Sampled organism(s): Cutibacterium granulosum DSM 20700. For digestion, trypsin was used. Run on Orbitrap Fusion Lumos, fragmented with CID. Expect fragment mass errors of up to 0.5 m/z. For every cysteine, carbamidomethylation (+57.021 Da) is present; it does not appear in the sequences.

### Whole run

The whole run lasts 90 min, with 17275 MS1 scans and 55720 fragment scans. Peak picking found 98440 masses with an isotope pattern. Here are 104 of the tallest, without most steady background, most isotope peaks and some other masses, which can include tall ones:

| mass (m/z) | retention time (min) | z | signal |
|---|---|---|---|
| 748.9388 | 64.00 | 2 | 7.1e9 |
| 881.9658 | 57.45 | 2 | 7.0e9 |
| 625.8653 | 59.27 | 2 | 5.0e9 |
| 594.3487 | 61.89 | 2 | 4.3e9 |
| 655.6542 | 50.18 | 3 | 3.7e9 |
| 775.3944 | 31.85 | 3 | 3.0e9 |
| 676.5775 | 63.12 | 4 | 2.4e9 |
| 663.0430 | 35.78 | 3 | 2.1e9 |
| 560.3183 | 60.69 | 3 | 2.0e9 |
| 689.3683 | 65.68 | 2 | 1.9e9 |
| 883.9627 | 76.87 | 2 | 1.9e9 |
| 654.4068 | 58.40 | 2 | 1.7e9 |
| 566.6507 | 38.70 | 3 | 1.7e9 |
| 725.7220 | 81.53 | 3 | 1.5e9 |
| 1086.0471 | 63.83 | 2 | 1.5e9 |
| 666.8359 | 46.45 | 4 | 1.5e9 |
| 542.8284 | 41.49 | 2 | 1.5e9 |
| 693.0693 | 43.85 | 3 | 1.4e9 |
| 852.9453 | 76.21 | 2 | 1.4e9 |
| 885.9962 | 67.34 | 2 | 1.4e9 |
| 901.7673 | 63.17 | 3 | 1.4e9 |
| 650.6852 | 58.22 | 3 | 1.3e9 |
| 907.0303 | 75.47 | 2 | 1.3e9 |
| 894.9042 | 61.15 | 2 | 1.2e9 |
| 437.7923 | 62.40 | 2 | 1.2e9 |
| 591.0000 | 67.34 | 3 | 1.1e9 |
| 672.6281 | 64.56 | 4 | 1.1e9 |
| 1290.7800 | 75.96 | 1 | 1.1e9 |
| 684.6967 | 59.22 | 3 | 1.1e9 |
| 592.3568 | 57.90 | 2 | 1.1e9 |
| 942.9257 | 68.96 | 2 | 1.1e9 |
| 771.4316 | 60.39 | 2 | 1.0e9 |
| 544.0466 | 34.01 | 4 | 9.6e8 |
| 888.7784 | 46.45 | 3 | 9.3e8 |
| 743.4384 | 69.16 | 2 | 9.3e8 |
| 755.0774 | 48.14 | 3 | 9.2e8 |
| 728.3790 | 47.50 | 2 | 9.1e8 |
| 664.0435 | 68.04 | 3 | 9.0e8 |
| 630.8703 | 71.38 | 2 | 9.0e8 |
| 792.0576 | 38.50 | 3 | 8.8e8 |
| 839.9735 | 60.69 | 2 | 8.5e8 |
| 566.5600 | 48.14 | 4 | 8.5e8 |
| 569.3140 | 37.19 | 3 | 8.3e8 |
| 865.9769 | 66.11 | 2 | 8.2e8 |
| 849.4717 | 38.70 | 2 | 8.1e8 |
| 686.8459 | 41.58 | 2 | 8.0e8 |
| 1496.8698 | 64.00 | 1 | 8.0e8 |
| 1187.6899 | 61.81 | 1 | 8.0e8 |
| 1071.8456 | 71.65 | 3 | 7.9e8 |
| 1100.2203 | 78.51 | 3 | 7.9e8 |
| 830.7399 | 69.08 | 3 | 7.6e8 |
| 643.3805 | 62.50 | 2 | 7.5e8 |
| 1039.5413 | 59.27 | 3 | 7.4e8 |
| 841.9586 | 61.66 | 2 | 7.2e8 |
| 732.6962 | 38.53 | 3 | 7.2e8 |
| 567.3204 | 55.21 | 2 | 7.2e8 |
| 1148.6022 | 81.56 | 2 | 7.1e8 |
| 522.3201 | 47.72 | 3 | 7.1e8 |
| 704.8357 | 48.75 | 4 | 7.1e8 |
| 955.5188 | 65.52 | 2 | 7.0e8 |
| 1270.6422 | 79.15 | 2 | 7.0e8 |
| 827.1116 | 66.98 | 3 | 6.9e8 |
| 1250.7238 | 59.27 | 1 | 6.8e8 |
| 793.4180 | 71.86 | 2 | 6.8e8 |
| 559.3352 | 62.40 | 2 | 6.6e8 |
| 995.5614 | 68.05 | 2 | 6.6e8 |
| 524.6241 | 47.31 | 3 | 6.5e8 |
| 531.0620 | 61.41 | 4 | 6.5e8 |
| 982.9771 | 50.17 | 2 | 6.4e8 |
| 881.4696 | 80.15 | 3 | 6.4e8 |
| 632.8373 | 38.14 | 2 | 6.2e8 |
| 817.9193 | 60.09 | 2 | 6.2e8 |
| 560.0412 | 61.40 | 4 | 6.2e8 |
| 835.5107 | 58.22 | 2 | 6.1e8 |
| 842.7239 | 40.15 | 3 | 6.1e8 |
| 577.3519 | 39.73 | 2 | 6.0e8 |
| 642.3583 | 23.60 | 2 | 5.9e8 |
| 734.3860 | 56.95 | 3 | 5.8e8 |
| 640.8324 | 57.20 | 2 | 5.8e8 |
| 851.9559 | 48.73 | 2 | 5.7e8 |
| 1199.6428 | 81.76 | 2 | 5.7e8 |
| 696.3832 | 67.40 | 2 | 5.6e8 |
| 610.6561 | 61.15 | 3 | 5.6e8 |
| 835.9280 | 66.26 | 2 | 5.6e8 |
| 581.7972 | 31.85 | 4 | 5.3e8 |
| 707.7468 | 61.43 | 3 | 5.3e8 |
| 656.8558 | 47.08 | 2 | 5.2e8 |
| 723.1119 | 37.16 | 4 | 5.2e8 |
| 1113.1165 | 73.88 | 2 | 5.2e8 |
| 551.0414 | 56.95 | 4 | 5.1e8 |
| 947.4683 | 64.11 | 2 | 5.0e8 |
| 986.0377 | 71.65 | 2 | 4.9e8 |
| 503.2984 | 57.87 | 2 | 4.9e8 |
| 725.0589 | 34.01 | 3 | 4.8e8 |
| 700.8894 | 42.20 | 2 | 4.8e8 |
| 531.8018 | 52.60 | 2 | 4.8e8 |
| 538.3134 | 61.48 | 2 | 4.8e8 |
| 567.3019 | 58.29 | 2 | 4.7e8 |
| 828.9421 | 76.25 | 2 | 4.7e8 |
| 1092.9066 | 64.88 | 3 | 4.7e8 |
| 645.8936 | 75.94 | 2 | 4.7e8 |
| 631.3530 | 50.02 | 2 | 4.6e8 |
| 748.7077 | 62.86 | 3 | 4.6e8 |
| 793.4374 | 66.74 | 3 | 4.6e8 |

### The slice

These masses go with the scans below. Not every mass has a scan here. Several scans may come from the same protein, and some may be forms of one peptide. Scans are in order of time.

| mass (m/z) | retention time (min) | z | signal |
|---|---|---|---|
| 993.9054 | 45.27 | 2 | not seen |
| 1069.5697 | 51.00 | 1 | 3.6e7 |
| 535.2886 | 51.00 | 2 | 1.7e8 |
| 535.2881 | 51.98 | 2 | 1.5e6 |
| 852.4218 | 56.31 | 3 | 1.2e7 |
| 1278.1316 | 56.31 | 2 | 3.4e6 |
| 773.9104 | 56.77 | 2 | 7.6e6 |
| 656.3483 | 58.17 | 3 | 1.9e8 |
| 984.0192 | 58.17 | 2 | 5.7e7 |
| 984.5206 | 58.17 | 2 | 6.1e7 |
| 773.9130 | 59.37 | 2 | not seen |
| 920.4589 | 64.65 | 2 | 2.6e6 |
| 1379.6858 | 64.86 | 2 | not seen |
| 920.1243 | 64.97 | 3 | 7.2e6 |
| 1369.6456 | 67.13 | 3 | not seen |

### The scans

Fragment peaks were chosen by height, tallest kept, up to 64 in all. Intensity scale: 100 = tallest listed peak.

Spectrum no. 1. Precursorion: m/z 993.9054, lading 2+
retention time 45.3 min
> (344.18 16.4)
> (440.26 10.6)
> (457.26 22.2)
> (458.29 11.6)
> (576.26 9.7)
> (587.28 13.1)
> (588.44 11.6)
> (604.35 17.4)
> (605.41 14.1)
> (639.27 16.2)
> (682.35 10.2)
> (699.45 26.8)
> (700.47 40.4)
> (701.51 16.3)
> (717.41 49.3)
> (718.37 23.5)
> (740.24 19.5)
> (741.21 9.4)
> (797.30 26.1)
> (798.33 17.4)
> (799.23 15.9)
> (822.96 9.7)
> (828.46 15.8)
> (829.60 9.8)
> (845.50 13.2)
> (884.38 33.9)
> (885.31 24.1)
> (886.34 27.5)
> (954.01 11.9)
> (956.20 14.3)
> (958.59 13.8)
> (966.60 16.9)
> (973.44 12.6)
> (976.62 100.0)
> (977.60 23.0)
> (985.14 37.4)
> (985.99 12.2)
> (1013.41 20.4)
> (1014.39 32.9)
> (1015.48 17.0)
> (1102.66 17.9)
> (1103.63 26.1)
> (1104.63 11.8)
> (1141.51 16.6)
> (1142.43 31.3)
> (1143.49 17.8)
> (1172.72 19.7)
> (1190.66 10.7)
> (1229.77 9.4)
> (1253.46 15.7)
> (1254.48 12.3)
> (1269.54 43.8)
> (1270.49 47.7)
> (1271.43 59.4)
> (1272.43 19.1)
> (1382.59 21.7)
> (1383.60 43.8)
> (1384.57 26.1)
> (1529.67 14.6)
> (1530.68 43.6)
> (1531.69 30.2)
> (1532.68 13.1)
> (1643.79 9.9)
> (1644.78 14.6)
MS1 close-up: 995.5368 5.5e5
What each peak is: none
Candidate: unidentified

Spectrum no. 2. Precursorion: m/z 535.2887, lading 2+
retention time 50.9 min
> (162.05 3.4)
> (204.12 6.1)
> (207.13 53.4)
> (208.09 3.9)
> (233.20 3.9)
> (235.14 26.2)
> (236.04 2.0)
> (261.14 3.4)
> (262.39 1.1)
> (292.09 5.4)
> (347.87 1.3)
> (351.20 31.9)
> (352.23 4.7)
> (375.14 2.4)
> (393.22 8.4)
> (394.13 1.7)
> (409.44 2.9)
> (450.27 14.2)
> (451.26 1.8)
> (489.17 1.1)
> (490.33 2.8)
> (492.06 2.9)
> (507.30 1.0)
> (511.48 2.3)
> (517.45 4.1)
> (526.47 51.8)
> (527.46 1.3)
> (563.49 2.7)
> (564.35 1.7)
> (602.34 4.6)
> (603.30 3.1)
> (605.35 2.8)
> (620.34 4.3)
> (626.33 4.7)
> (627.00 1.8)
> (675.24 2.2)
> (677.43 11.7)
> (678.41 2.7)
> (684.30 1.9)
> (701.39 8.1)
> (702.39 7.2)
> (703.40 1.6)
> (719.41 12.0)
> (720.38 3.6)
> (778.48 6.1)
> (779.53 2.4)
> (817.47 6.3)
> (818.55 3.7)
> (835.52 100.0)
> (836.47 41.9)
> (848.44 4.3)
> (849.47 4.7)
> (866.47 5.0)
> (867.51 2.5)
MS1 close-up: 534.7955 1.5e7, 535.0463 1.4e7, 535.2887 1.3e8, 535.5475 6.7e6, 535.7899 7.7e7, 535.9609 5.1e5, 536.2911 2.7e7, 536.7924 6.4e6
What each peak is: y8+ (835.52), a2+ (207.13), p-H2O++ (526.47), y8+ iso1 (836.47), y3+ (351.20), b2+ (235.14), y4+ (450.27), b7+ (719.41), y6+ (677.43), b4+ (393.22), b7-H2O+ (701.39), y8-H2O+ (817.47), y7+ (778.48), y2+ (204.12), b3+ (292.09), b8+ (866.47), y3+ iso1 (352.23), b8-NH3+ (849.47), b6-H2O+ (602.34), b6+ (620.34), b8-H2O+ (848.44), b7+ iso1 (720.38), y6+ iso1 (678.41), y5+ (563.49), b8+ iso1 (867.51), b4-H2O+ (375.14), y7+ iso1 (779.53), y4+ iso1 (451.26), b4+ iso1 (394.13)
Candidate: SFGTNLVFGK, probability 99%

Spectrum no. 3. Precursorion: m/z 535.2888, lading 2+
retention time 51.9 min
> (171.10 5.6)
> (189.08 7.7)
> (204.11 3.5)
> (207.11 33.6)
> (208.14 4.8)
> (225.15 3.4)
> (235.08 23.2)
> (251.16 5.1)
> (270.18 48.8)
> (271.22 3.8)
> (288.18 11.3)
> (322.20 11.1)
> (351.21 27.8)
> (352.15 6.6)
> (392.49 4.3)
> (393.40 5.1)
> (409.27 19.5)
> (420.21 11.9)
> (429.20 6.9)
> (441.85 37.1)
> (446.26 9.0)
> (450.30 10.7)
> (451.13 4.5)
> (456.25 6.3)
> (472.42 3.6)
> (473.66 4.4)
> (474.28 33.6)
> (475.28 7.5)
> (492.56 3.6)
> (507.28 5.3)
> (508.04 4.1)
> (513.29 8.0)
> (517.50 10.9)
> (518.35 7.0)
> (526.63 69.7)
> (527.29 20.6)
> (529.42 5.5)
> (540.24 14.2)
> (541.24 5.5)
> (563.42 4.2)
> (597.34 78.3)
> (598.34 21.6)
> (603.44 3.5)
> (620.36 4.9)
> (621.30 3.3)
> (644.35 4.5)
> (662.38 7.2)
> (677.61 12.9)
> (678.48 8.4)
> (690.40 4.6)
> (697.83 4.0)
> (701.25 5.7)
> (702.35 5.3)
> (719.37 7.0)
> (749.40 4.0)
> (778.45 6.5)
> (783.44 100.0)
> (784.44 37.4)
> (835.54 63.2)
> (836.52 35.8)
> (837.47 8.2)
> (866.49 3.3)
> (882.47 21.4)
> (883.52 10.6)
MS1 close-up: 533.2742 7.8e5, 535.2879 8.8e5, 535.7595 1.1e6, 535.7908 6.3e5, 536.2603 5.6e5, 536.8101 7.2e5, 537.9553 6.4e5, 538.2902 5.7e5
The same precursor as scan 2. Shared peaks include scan 2's b8+, y2+, y3+, y4+, y5+, y6+, y7+ and y8+.
What each peak is: p-H2O++ (526.63), y8+ (835.54), y8+ iso1 (836.52), a2+ (207.11), y3+ (351.21), b2+ (235.08), y8-H2O++ (409.27), y6+ (677.61), y4+ (450.30), b7+ (719.37), y3+ iso1 (352.15), y7+ (778.45), b5+ (507.28), b6+ (620.36), y4+ iso1 (451.13), y5+ (563.42), y2+ (204.11), b8+ (866.49)
Candidate: SFGTNLVFGK, probability 99%

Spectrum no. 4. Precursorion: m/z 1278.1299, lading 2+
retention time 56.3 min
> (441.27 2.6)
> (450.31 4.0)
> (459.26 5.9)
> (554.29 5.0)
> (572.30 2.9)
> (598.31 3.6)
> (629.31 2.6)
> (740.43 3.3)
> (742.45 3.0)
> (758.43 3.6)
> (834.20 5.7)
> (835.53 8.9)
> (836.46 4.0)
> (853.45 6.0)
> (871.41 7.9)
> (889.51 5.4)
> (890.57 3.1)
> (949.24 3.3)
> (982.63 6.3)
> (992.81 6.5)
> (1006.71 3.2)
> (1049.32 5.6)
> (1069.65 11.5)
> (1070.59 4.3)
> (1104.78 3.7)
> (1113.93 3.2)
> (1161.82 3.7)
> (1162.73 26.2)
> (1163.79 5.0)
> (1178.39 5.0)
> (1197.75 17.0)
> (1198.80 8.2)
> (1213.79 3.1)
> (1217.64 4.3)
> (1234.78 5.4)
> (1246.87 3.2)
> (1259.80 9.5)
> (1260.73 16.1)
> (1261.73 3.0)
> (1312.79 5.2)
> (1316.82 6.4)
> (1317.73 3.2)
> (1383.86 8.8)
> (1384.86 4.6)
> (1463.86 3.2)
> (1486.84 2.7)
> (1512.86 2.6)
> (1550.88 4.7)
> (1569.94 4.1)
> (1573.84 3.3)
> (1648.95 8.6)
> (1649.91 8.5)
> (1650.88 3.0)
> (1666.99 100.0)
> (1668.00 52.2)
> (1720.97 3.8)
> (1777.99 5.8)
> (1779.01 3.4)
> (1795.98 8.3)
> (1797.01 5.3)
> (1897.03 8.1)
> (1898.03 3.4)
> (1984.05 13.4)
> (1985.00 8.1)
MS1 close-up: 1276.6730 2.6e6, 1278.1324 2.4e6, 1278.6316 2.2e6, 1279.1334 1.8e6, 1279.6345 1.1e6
Compared with scan 3, the neutral mass is about 1485.68 Da heavier. Shared peaks include scan 3's y4+ and y8+. Moved by the same mass: scan 3's b2+ to 1720.97 (b16+ here).
What each peak is: y16+ (1666.99), y16+ iso1 (1668.00), y11+ (1197.75), y19+ (1984.05), y10+ (1069.65), y8+ (835.53), y13+ (1383.86), y16-H2O+ (1648.95), y17+ (1795.98), y11+ iso1 (1198.80), y18+ (1897.03), y19+ iso1 (1985.00), b8-H2O+ (871.41), y19++ (992.81), y9+ (982.63), b4+ (459.26), y16++ (834.20), y20++ (1049.32), b8+ (889.51), y17+ iso1 (1797.01), y12+ (1312.79), b5-H2O+ (554.29), y22++ (1178.39), y13+ iso1 (1384.86), y10+ iso1 (1070.59), y15+ (1569.94), y8+ iso1 (836.46), y4+ (450.31), b16+ (1720.97), y18+ iso1 (1898.03), b15+ (1573.84), y18++ (949.24), b8+ iso1 (890.57), b7-H2O+ (742.45), b5+ (572.30), b14+ (1486.84), b4-H2O+ (441.27), y14+ (1512.86)
Candidate: TVEEISTEPGEADKSFGTNLVFGK, probability 99%

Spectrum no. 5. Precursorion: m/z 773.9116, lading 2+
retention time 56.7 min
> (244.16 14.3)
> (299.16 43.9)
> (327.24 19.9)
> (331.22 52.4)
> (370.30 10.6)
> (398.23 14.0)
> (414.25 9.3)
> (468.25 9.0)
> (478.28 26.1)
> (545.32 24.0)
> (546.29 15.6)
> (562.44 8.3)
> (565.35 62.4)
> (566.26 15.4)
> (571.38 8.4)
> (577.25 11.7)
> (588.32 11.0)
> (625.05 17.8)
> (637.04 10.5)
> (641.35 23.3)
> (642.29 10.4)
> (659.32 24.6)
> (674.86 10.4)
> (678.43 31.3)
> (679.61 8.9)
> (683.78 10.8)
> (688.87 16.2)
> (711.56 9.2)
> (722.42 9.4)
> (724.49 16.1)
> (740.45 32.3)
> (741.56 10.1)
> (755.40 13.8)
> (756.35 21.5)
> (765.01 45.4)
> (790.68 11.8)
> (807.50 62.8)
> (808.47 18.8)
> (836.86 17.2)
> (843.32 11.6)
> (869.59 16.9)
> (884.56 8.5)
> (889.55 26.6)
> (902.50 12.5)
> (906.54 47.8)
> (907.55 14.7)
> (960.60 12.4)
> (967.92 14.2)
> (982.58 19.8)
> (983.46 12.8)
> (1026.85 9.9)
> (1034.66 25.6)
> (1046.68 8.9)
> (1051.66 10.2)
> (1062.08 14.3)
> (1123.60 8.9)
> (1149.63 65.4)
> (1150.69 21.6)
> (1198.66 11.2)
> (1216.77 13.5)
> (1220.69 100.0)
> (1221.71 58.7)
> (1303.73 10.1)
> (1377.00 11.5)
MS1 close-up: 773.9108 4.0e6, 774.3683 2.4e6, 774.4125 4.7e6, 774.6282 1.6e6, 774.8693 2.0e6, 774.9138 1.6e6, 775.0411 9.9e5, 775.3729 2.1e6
What each peak is: y11+ (1220.69), y10+ (1149.63), y7+ (807.50), y5+ (565.35), y11+ iso1 (1221.71), y3+ (331.22), y8+ (906.54), p-H2O++ (765.01), a4+ (299.16), b8+ (740.45), y6+ (678.43), y8-NH3+ (889.55), y4+ (478.28), y9+ (1034.66), b7+ (641.35), y10+ iso1 (1150.69), b4+ (327.24), b10+ (982.58), y7+ iso1 (808.47), b9+ (869.59), y13++ (688.87), y14++ (724.49), y5+ iso1 (566.26), y8+ iso1 (907.55), y2+ (244.16), b5+ (398.23), b12+ (1216.77), b10+ iso1 (983.46), b12-H2O+ (1198.66), a5+ (370.30), b7+ iso1 (642.29), b11-H2O+ (1051.66), b13+ (1303.73), b8+ iso1 (741.56), b8-H2O+ (722.42), y6+ iso1 (679.61)
Candidate: VAGVADQVELSFSPK, probability 99%

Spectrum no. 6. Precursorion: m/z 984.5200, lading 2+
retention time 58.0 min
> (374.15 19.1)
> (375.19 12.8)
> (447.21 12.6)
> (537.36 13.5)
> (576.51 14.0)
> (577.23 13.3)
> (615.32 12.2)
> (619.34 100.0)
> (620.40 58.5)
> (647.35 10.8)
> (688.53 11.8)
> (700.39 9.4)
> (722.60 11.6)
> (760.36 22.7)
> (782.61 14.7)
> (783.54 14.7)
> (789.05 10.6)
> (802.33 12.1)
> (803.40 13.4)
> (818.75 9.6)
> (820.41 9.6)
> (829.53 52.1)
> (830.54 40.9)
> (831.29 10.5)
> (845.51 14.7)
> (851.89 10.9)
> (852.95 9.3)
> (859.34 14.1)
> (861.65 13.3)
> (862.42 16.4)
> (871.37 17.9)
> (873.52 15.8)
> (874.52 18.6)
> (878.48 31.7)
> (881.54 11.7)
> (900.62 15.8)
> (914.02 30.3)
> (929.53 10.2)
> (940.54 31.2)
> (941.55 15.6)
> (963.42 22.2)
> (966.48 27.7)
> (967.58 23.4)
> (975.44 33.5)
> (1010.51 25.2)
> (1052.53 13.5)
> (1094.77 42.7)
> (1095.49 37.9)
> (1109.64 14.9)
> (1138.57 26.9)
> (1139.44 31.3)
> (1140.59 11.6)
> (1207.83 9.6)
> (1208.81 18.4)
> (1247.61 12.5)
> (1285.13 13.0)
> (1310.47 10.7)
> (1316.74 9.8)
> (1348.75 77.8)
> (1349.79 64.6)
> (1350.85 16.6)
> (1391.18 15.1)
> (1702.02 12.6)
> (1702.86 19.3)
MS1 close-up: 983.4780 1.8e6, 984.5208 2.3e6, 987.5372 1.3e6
What each peak is: y5+ (619.34), b12+ (1348.75), b12+ iso1 (1349.79), y7+ (829.53), y9+ (1094.77), p-H2O++ (975.44), y8-NH3+ (940.54), b10+ (1138.57), b9+ (1010.51), b7+ (760.36), b8+ (873.52), y8-NH3+ iso1 (941.55), a8+ (845.51), b15++ (861.65), y3+ (375.19), b6+ (647.35), y10+ (1207.83)
Candidate: APEGYELIHQPIPFEVK selected as M+1, probability 90%; alternatively APEGYELIHQ[Deamidated]PIPFEVK, probability 5%
A deamidated peptide is hard to tell from a heavier isotope of the unmodified one.

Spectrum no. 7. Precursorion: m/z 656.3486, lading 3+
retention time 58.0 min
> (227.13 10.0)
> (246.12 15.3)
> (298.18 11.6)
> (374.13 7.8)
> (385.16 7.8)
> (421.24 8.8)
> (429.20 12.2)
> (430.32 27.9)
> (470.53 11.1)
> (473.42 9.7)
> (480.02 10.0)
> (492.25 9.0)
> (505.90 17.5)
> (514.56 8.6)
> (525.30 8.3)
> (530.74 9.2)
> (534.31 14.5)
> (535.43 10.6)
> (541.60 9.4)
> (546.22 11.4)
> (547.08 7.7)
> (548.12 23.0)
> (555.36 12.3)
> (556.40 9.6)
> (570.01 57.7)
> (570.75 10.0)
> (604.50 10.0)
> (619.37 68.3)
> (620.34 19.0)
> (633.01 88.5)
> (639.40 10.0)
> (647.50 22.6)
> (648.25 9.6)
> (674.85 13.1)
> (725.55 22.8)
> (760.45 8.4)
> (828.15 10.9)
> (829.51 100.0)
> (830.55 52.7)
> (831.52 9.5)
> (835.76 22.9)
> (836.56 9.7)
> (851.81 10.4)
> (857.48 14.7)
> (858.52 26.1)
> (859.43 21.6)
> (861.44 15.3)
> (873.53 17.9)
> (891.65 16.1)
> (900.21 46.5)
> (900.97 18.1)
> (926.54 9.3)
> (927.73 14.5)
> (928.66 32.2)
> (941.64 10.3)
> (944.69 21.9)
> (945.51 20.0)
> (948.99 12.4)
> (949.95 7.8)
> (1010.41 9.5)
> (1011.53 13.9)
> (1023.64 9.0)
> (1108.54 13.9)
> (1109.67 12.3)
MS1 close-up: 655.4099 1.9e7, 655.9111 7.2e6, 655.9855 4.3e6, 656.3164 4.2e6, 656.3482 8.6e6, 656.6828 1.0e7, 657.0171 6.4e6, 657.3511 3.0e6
What each peak is: y7+ (829.51), y16+++ (633.01), y5+ (619.37), b10++ (570.01), y7+ iso1 (830.55), y15++ (900.21), y9++ (548.12), y14++ (835.76), y12++ (725.55), y5+ iso1 (620.34), b8+ (873.53), b9++ (505.90), b15++ (861.44), y2+ (246.12), b12++ (674.85), y16++ (948.99), b3+ (298.18), y10++ (604.50), b9+ (1010.41), b7+ (760.45)
Candidate: APEGYELIHQPIPFEVK, probability 99%

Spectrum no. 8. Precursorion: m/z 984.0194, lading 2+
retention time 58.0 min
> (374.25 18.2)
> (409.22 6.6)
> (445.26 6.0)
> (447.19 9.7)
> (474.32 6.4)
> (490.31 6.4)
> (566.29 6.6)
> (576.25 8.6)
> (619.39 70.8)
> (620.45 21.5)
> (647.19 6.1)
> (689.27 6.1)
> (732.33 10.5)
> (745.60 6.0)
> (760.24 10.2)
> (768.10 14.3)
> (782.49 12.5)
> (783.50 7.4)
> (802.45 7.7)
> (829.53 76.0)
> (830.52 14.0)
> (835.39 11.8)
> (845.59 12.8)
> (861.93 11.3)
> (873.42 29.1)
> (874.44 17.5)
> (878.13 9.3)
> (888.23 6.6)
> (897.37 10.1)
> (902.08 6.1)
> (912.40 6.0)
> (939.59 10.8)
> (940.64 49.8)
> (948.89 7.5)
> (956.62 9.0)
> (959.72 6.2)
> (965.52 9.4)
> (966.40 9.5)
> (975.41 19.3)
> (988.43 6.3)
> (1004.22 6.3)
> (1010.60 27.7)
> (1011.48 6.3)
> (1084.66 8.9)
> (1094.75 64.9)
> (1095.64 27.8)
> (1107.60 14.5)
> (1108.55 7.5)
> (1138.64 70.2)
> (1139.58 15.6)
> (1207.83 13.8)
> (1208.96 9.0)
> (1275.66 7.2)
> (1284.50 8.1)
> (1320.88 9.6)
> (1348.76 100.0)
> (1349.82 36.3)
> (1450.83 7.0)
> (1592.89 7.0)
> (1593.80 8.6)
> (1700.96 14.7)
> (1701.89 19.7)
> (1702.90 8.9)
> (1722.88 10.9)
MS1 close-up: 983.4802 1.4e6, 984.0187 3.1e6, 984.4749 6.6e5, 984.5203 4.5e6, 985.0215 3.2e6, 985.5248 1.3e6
The same neutral mass as scan 7, at another charge and at about the same time. Recurring here: that scan's b8+, b9+, y5+ and y7+.
What each peak is: b12+ (1348.76), y7+ (829.53), y5+ (619.39), b10+ (1138.64), y9+ (1094.75), b12+ iso1 (1349.82), b8+ (873.42), y9+ iso1 (1095.64), b9+ (1010.60), y5+ iso1 (620.45), p-H2O++ (975.41), b8+ iso1 (874.44), b10+ iso1 (1139.58), y7+ iso1 (830.52), y10+ (1207.83), y8-H2O+ or y16-H2O++ (939.59), a7+ or y6+ (732.33), y11+ (1320.88), y10+ iso1 (1208.96), b14+ iso1 (1593.80), b14+ (1592.89), a5+ (490.31), b9+ iso1 (1011.48)
Candidate: APEGYELIHQPIPFEVK, probability 99%

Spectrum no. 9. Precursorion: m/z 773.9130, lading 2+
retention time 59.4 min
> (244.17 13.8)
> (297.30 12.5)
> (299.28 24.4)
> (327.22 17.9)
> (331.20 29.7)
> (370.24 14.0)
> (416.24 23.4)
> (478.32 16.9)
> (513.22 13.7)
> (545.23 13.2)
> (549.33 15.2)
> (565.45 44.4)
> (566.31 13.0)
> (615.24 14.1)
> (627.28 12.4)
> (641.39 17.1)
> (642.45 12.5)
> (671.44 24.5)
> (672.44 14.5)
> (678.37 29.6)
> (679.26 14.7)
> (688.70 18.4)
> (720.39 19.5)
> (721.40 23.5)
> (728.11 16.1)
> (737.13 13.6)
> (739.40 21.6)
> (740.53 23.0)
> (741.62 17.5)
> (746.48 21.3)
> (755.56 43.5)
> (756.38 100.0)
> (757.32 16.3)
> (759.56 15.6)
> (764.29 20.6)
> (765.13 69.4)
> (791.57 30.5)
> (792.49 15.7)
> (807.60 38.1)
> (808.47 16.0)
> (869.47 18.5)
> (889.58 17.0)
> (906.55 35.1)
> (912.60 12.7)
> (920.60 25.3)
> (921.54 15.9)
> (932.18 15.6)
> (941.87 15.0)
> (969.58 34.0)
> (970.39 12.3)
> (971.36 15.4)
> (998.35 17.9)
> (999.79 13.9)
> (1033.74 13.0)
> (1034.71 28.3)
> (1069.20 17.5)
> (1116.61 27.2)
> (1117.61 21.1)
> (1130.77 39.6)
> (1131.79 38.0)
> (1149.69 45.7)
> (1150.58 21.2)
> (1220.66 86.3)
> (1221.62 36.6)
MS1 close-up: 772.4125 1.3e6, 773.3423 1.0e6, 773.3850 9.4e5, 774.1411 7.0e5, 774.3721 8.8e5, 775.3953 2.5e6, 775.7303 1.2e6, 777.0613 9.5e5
The same precursor as scan 5, but 3 min later. Shared peaks include scan 5's y4+, y5+, y6+, y7+, y8+, y9+, y10+ and y11+.
What each peak is: y11+ (1220.66), p-H2O++ (765.13), y10+ (1149.69), y5+ (565.45), y7+ (807.60), y11+ iso1 (1221.62), y8+ (906.55), y3+ (331.20), y6+ (678.37), y9+ (1034.71), a4+ (299.28), b8+ (740.53), y10+ iso1 (1150.58), b9+ (869.47), b4+ (327.22), b7+ (641.39), y8-NH3+ (889.58), y4+ (478.32), y7+ iso1 (808.47), y6+ iso1 (679.26), a5+ (370.24), y2+ (244.17), b6+ (513.22), y5+ iso1 (566.31)
Candidate: VAGVADQVELSFSPK, probability 99%

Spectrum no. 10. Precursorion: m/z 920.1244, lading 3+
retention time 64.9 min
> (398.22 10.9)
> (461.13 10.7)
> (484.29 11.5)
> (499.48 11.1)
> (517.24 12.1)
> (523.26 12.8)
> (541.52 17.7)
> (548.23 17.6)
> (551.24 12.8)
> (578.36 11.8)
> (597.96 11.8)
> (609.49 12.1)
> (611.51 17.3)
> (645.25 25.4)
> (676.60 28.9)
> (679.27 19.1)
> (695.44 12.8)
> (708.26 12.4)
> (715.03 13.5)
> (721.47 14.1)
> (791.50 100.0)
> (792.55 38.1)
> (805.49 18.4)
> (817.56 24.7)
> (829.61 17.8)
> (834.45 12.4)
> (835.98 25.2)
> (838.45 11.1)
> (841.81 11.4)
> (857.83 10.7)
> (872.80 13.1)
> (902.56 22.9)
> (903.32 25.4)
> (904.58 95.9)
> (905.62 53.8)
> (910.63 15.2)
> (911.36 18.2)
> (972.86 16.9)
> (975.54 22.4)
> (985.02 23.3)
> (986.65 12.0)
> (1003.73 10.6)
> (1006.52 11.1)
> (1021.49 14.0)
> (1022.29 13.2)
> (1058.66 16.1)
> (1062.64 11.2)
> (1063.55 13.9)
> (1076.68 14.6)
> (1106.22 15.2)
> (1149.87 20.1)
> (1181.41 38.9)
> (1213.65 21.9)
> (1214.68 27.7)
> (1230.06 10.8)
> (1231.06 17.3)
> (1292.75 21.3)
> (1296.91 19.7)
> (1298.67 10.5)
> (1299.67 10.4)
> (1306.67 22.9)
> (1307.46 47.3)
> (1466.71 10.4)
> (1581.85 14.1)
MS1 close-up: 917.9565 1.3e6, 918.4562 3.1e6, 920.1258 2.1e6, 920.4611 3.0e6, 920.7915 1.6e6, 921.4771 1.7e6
What each peak is: y7+ (791.50), y8+ (904.58), y8+ iso1 (905.62), y22++ (1181.41), y7+ iso1 (792.55), y6+ (676.60), b25++ (1306.67), y9+ (975.54), b23++ (1213.65), y12+ (1292.75), b22++ (1149.87), y5+ (548.23), y23++ (1231.06), b21++ (1106.22), b15+ (1581.85), b6-NH3+ (609.49), y10+ (1062.64), b4+ (398.22), b14+ (1466.71)
Candidate: GQIVIDGIHVGDYVDDSALDQSQSVK, probability 99%

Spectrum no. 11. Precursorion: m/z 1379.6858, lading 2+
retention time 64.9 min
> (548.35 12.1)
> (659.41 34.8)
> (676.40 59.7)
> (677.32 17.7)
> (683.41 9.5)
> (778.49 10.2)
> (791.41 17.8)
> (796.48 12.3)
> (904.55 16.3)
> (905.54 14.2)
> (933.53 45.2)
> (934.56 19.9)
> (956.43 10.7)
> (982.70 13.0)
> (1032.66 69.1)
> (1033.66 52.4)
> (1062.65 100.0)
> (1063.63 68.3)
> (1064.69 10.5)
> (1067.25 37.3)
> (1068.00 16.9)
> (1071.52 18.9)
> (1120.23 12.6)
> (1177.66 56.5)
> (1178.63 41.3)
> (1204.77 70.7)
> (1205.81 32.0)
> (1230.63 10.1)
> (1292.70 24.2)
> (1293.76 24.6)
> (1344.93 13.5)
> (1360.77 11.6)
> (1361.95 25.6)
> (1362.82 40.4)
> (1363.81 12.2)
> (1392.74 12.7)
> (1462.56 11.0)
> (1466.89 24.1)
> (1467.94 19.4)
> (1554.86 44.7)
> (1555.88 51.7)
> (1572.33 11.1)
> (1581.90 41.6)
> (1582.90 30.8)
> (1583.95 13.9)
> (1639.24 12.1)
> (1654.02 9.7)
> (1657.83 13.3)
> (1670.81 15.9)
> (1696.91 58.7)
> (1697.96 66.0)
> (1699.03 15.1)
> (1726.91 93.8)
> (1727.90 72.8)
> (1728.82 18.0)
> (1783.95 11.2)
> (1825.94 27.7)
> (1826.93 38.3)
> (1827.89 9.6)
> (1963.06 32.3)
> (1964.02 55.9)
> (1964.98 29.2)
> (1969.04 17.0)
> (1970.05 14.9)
The same neutral mass as scan 10, in a different charge state and at about the same time. Shared peaks include that scan's b15+, y5+, y6+, y7+, y8+, y10+, y12+ and y23++.
What each peak is: y10+ (1062.65), y16+ (1726.91), y16+ iso1 (1727.90), b12+ (1204.77), b10+ (1032.66), y10+ iso1 (1063.63), b16+ iso1 (1697.96), y6+ (676.40), b16+ (1696.91), y11+ (1177.66), b10+ iso1 (1033.66), y14+ iso1 (1555.88), b9+ (933.53), y14+ (1554.86), b15+ (1581.90), y11+ iso1 (1178.63), y20++ (1067.25), y6-NH3+ (659.41), y18+ (1963.06), b12+ iso1 (1205.81), b15+ iso1 (1582.90), y17+ (1825.94), y12+ iso1 (1293.76), y12+ (1292.70), b14+ (1466.89), b9+ iso1 (934.56), b14+ iso1 (1467.94), y7+ (791.41), y6+ iso1 (677.32), y8+ (904.55), b8+ (796.48), y5+ (548.35), b17+ (1783.95), y23++ (1230.63), b7+ (683.41)
Candidate: GQIVIDGIHVGDYVDDSALDQSQSVK, probability 99%

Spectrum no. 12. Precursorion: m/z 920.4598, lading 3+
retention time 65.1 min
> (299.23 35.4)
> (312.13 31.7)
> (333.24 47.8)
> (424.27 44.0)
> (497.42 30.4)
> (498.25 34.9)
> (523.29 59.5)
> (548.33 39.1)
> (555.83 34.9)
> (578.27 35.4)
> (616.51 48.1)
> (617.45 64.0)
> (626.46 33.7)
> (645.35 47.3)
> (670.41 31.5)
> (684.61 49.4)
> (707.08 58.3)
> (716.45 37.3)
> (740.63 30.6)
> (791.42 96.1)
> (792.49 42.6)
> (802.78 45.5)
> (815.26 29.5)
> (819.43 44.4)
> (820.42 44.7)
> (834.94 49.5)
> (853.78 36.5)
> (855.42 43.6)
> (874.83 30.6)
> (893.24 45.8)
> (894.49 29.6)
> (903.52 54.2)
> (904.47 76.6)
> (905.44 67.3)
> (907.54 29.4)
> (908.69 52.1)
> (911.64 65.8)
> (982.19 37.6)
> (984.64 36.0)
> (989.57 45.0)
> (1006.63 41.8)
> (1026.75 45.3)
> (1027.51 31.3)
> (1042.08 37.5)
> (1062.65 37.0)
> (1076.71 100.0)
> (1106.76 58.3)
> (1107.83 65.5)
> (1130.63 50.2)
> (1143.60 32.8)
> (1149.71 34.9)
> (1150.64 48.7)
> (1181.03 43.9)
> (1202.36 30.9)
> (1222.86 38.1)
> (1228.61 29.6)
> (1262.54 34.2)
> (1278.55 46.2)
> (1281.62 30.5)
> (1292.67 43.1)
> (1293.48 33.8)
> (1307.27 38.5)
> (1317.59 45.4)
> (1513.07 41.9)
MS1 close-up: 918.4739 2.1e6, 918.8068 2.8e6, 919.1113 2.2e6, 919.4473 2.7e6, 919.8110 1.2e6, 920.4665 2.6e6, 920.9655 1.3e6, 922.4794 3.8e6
What each peak is: y7+ (791.42), y8+ (904.47), b13++ (684.61), y3+ (333.24), y22++ (1181.03), y12+ (1292.67), y7+ iso1 (792.49), y5+ (548.33), y18++ (982.19), b20++ (1042.08), y10+ (1062.65), b19++ (984.64), b3+ (299.23), b22++ (1149.71), y12+ iso1 (1293.48), b6+ (626.46)
Candidate: GQIVIDGIHVGDYVDDSALDQSQSVK selected as M+1, probability 99%

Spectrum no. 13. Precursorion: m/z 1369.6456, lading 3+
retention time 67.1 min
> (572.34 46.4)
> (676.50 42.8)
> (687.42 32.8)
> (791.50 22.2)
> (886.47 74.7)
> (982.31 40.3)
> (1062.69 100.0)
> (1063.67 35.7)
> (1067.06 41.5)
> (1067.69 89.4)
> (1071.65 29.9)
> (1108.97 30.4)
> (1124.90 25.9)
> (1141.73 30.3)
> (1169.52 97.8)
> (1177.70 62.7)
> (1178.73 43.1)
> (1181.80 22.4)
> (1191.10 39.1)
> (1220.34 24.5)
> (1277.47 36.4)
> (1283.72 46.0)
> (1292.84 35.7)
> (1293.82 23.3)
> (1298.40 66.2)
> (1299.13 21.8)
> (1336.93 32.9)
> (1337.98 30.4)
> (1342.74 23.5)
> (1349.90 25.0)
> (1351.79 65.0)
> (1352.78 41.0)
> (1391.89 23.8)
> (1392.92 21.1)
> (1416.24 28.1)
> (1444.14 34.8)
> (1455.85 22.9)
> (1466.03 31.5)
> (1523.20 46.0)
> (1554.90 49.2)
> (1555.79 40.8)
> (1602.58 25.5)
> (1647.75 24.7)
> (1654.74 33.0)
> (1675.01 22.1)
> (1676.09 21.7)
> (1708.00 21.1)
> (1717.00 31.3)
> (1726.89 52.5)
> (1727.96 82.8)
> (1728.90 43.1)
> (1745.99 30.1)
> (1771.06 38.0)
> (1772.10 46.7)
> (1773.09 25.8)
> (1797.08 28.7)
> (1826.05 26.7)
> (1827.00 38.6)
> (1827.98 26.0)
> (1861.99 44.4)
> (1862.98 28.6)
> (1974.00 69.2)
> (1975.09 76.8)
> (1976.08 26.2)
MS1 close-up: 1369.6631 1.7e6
What each peak is: y10+ (1062.69), b8-H2O+ (886.47), y36+++ (1298.40), y25++ (1351.79), y11+ (1177.70), y16+ (1726.89), y14+ (1554.90), b28++ (1523.20), y11+ iso1 (1178.73), y6+ (676.50), y20++ (1067.06), y14+ iso1 (1555.79), y18++ (982.31), b22++ (1191.10), b24++ (1277.47), y10+ iso1 (1063.67), y12+ (1292.84), y27++ (1444.14), y37+++ (1336.93), b27++ (1466.03), b21++ (1141.73), y32++ (1745.99), y17+ (1826.05), y21++ (1124.90), y30++ or b30++ (1602.58), b25-H2O++ (1349.90), b15+ (1647.75), y13+ (1391.89), y25-H2O++ (1342.74), y12+ iso1 (1293.82), y7+ (791.50), y13+ iso1 (1392.92)
Candidate: VN[Deamidated]GEDTWTSNDKGQ[Deamidated]IVIDGIHVGDYVDDSALDQSQSVK, probability 50%; alternatively VNGEDTWTSN[Deamidated]DKGQ[Deamidated]IVIDGIHVGDYVDDSALDQSQSVK, probability 15%; alternatively VN[Deamidated]GEDTWTSN[Deamidated]DKGQIVIDGIHVGDYVDDSALDQSQSVK, probability 10%
These differ only in where the modification sits.

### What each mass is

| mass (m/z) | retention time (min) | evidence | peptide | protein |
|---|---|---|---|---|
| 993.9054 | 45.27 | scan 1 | not assigned | - |
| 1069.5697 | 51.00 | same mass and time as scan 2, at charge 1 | SFGTNLVFGK | Uncharacterized protein (A0A9X5LUT5) |
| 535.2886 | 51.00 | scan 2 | SFGTNLVFGK | Uncharacterized protein (A0A9X5LUT5) |
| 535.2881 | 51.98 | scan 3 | SFGTNLVFGK | Uncharacterized protein (A0A9X5LUT5) |
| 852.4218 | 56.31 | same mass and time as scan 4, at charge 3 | TVEEISTEPGEADKSFGTNLVFGK | Uncharacterized protein (A0A9X5LUT5) |
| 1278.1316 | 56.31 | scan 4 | TVEEISTEPGEADKSFGTNLVFGK | Uncharacterized protein (A0A9X5LUT5) |
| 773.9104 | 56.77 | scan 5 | VAGVADQVELSFSPK | Uncharacterized protein (A0A9X5LUT5) |
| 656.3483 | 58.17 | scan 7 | APEGYELIHQPIPFEVK | Uncharacterized protein (A0A9X5LUT5) |
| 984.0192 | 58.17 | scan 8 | APEGYELIHQPIPFEVK | Uncharacterized protein (A0A9X5LUT5) |
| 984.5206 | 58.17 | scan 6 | APEGYELIHQPIPFEVK selected as M+1 | Uncharacterized protein (A0A9X5LUT5) |
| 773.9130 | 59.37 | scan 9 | VAGVADQVELSFSPK | Uncharacterized protein (A0A9X5LUT5) |
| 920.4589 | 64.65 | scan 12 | GQIVIDGIHVGDYVDDSALDQSQSVK selected as M+1 | Uncharacterized protein (A0A9X5LUT5) |
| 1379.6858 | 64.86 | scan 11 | GQIVIDGIHVGDYVDDSALDQSQSVK | Uncharacterized protein (A0A9X5LUT5) |
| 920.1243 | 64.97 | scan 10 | GQIVIDGIHVGDYVDDSALDQSQSVK | Uncharacterized protein (A0A9X5LUT5) |
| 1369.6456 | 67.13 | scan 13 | VN[Deamidated]GEDTWTSNDKGQ[Deamidated]IVIDGIHVGDYVDDSALDQSQSVK (only a guess) | Uncharacterized protein (A0A9X5LUT5), if the peptide is right |

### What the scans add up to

- Scans 2, 3, 4, 5, 6, 7, 8, 9, 10, 11 and 12: 5 peptides of Uncharacterized protein (L860_00850, A0A9X5LUT5). These scans cover residues 303-317, 415-440, 448-464 and 484-507 of its 552 residues. Scan 13 may belong here too.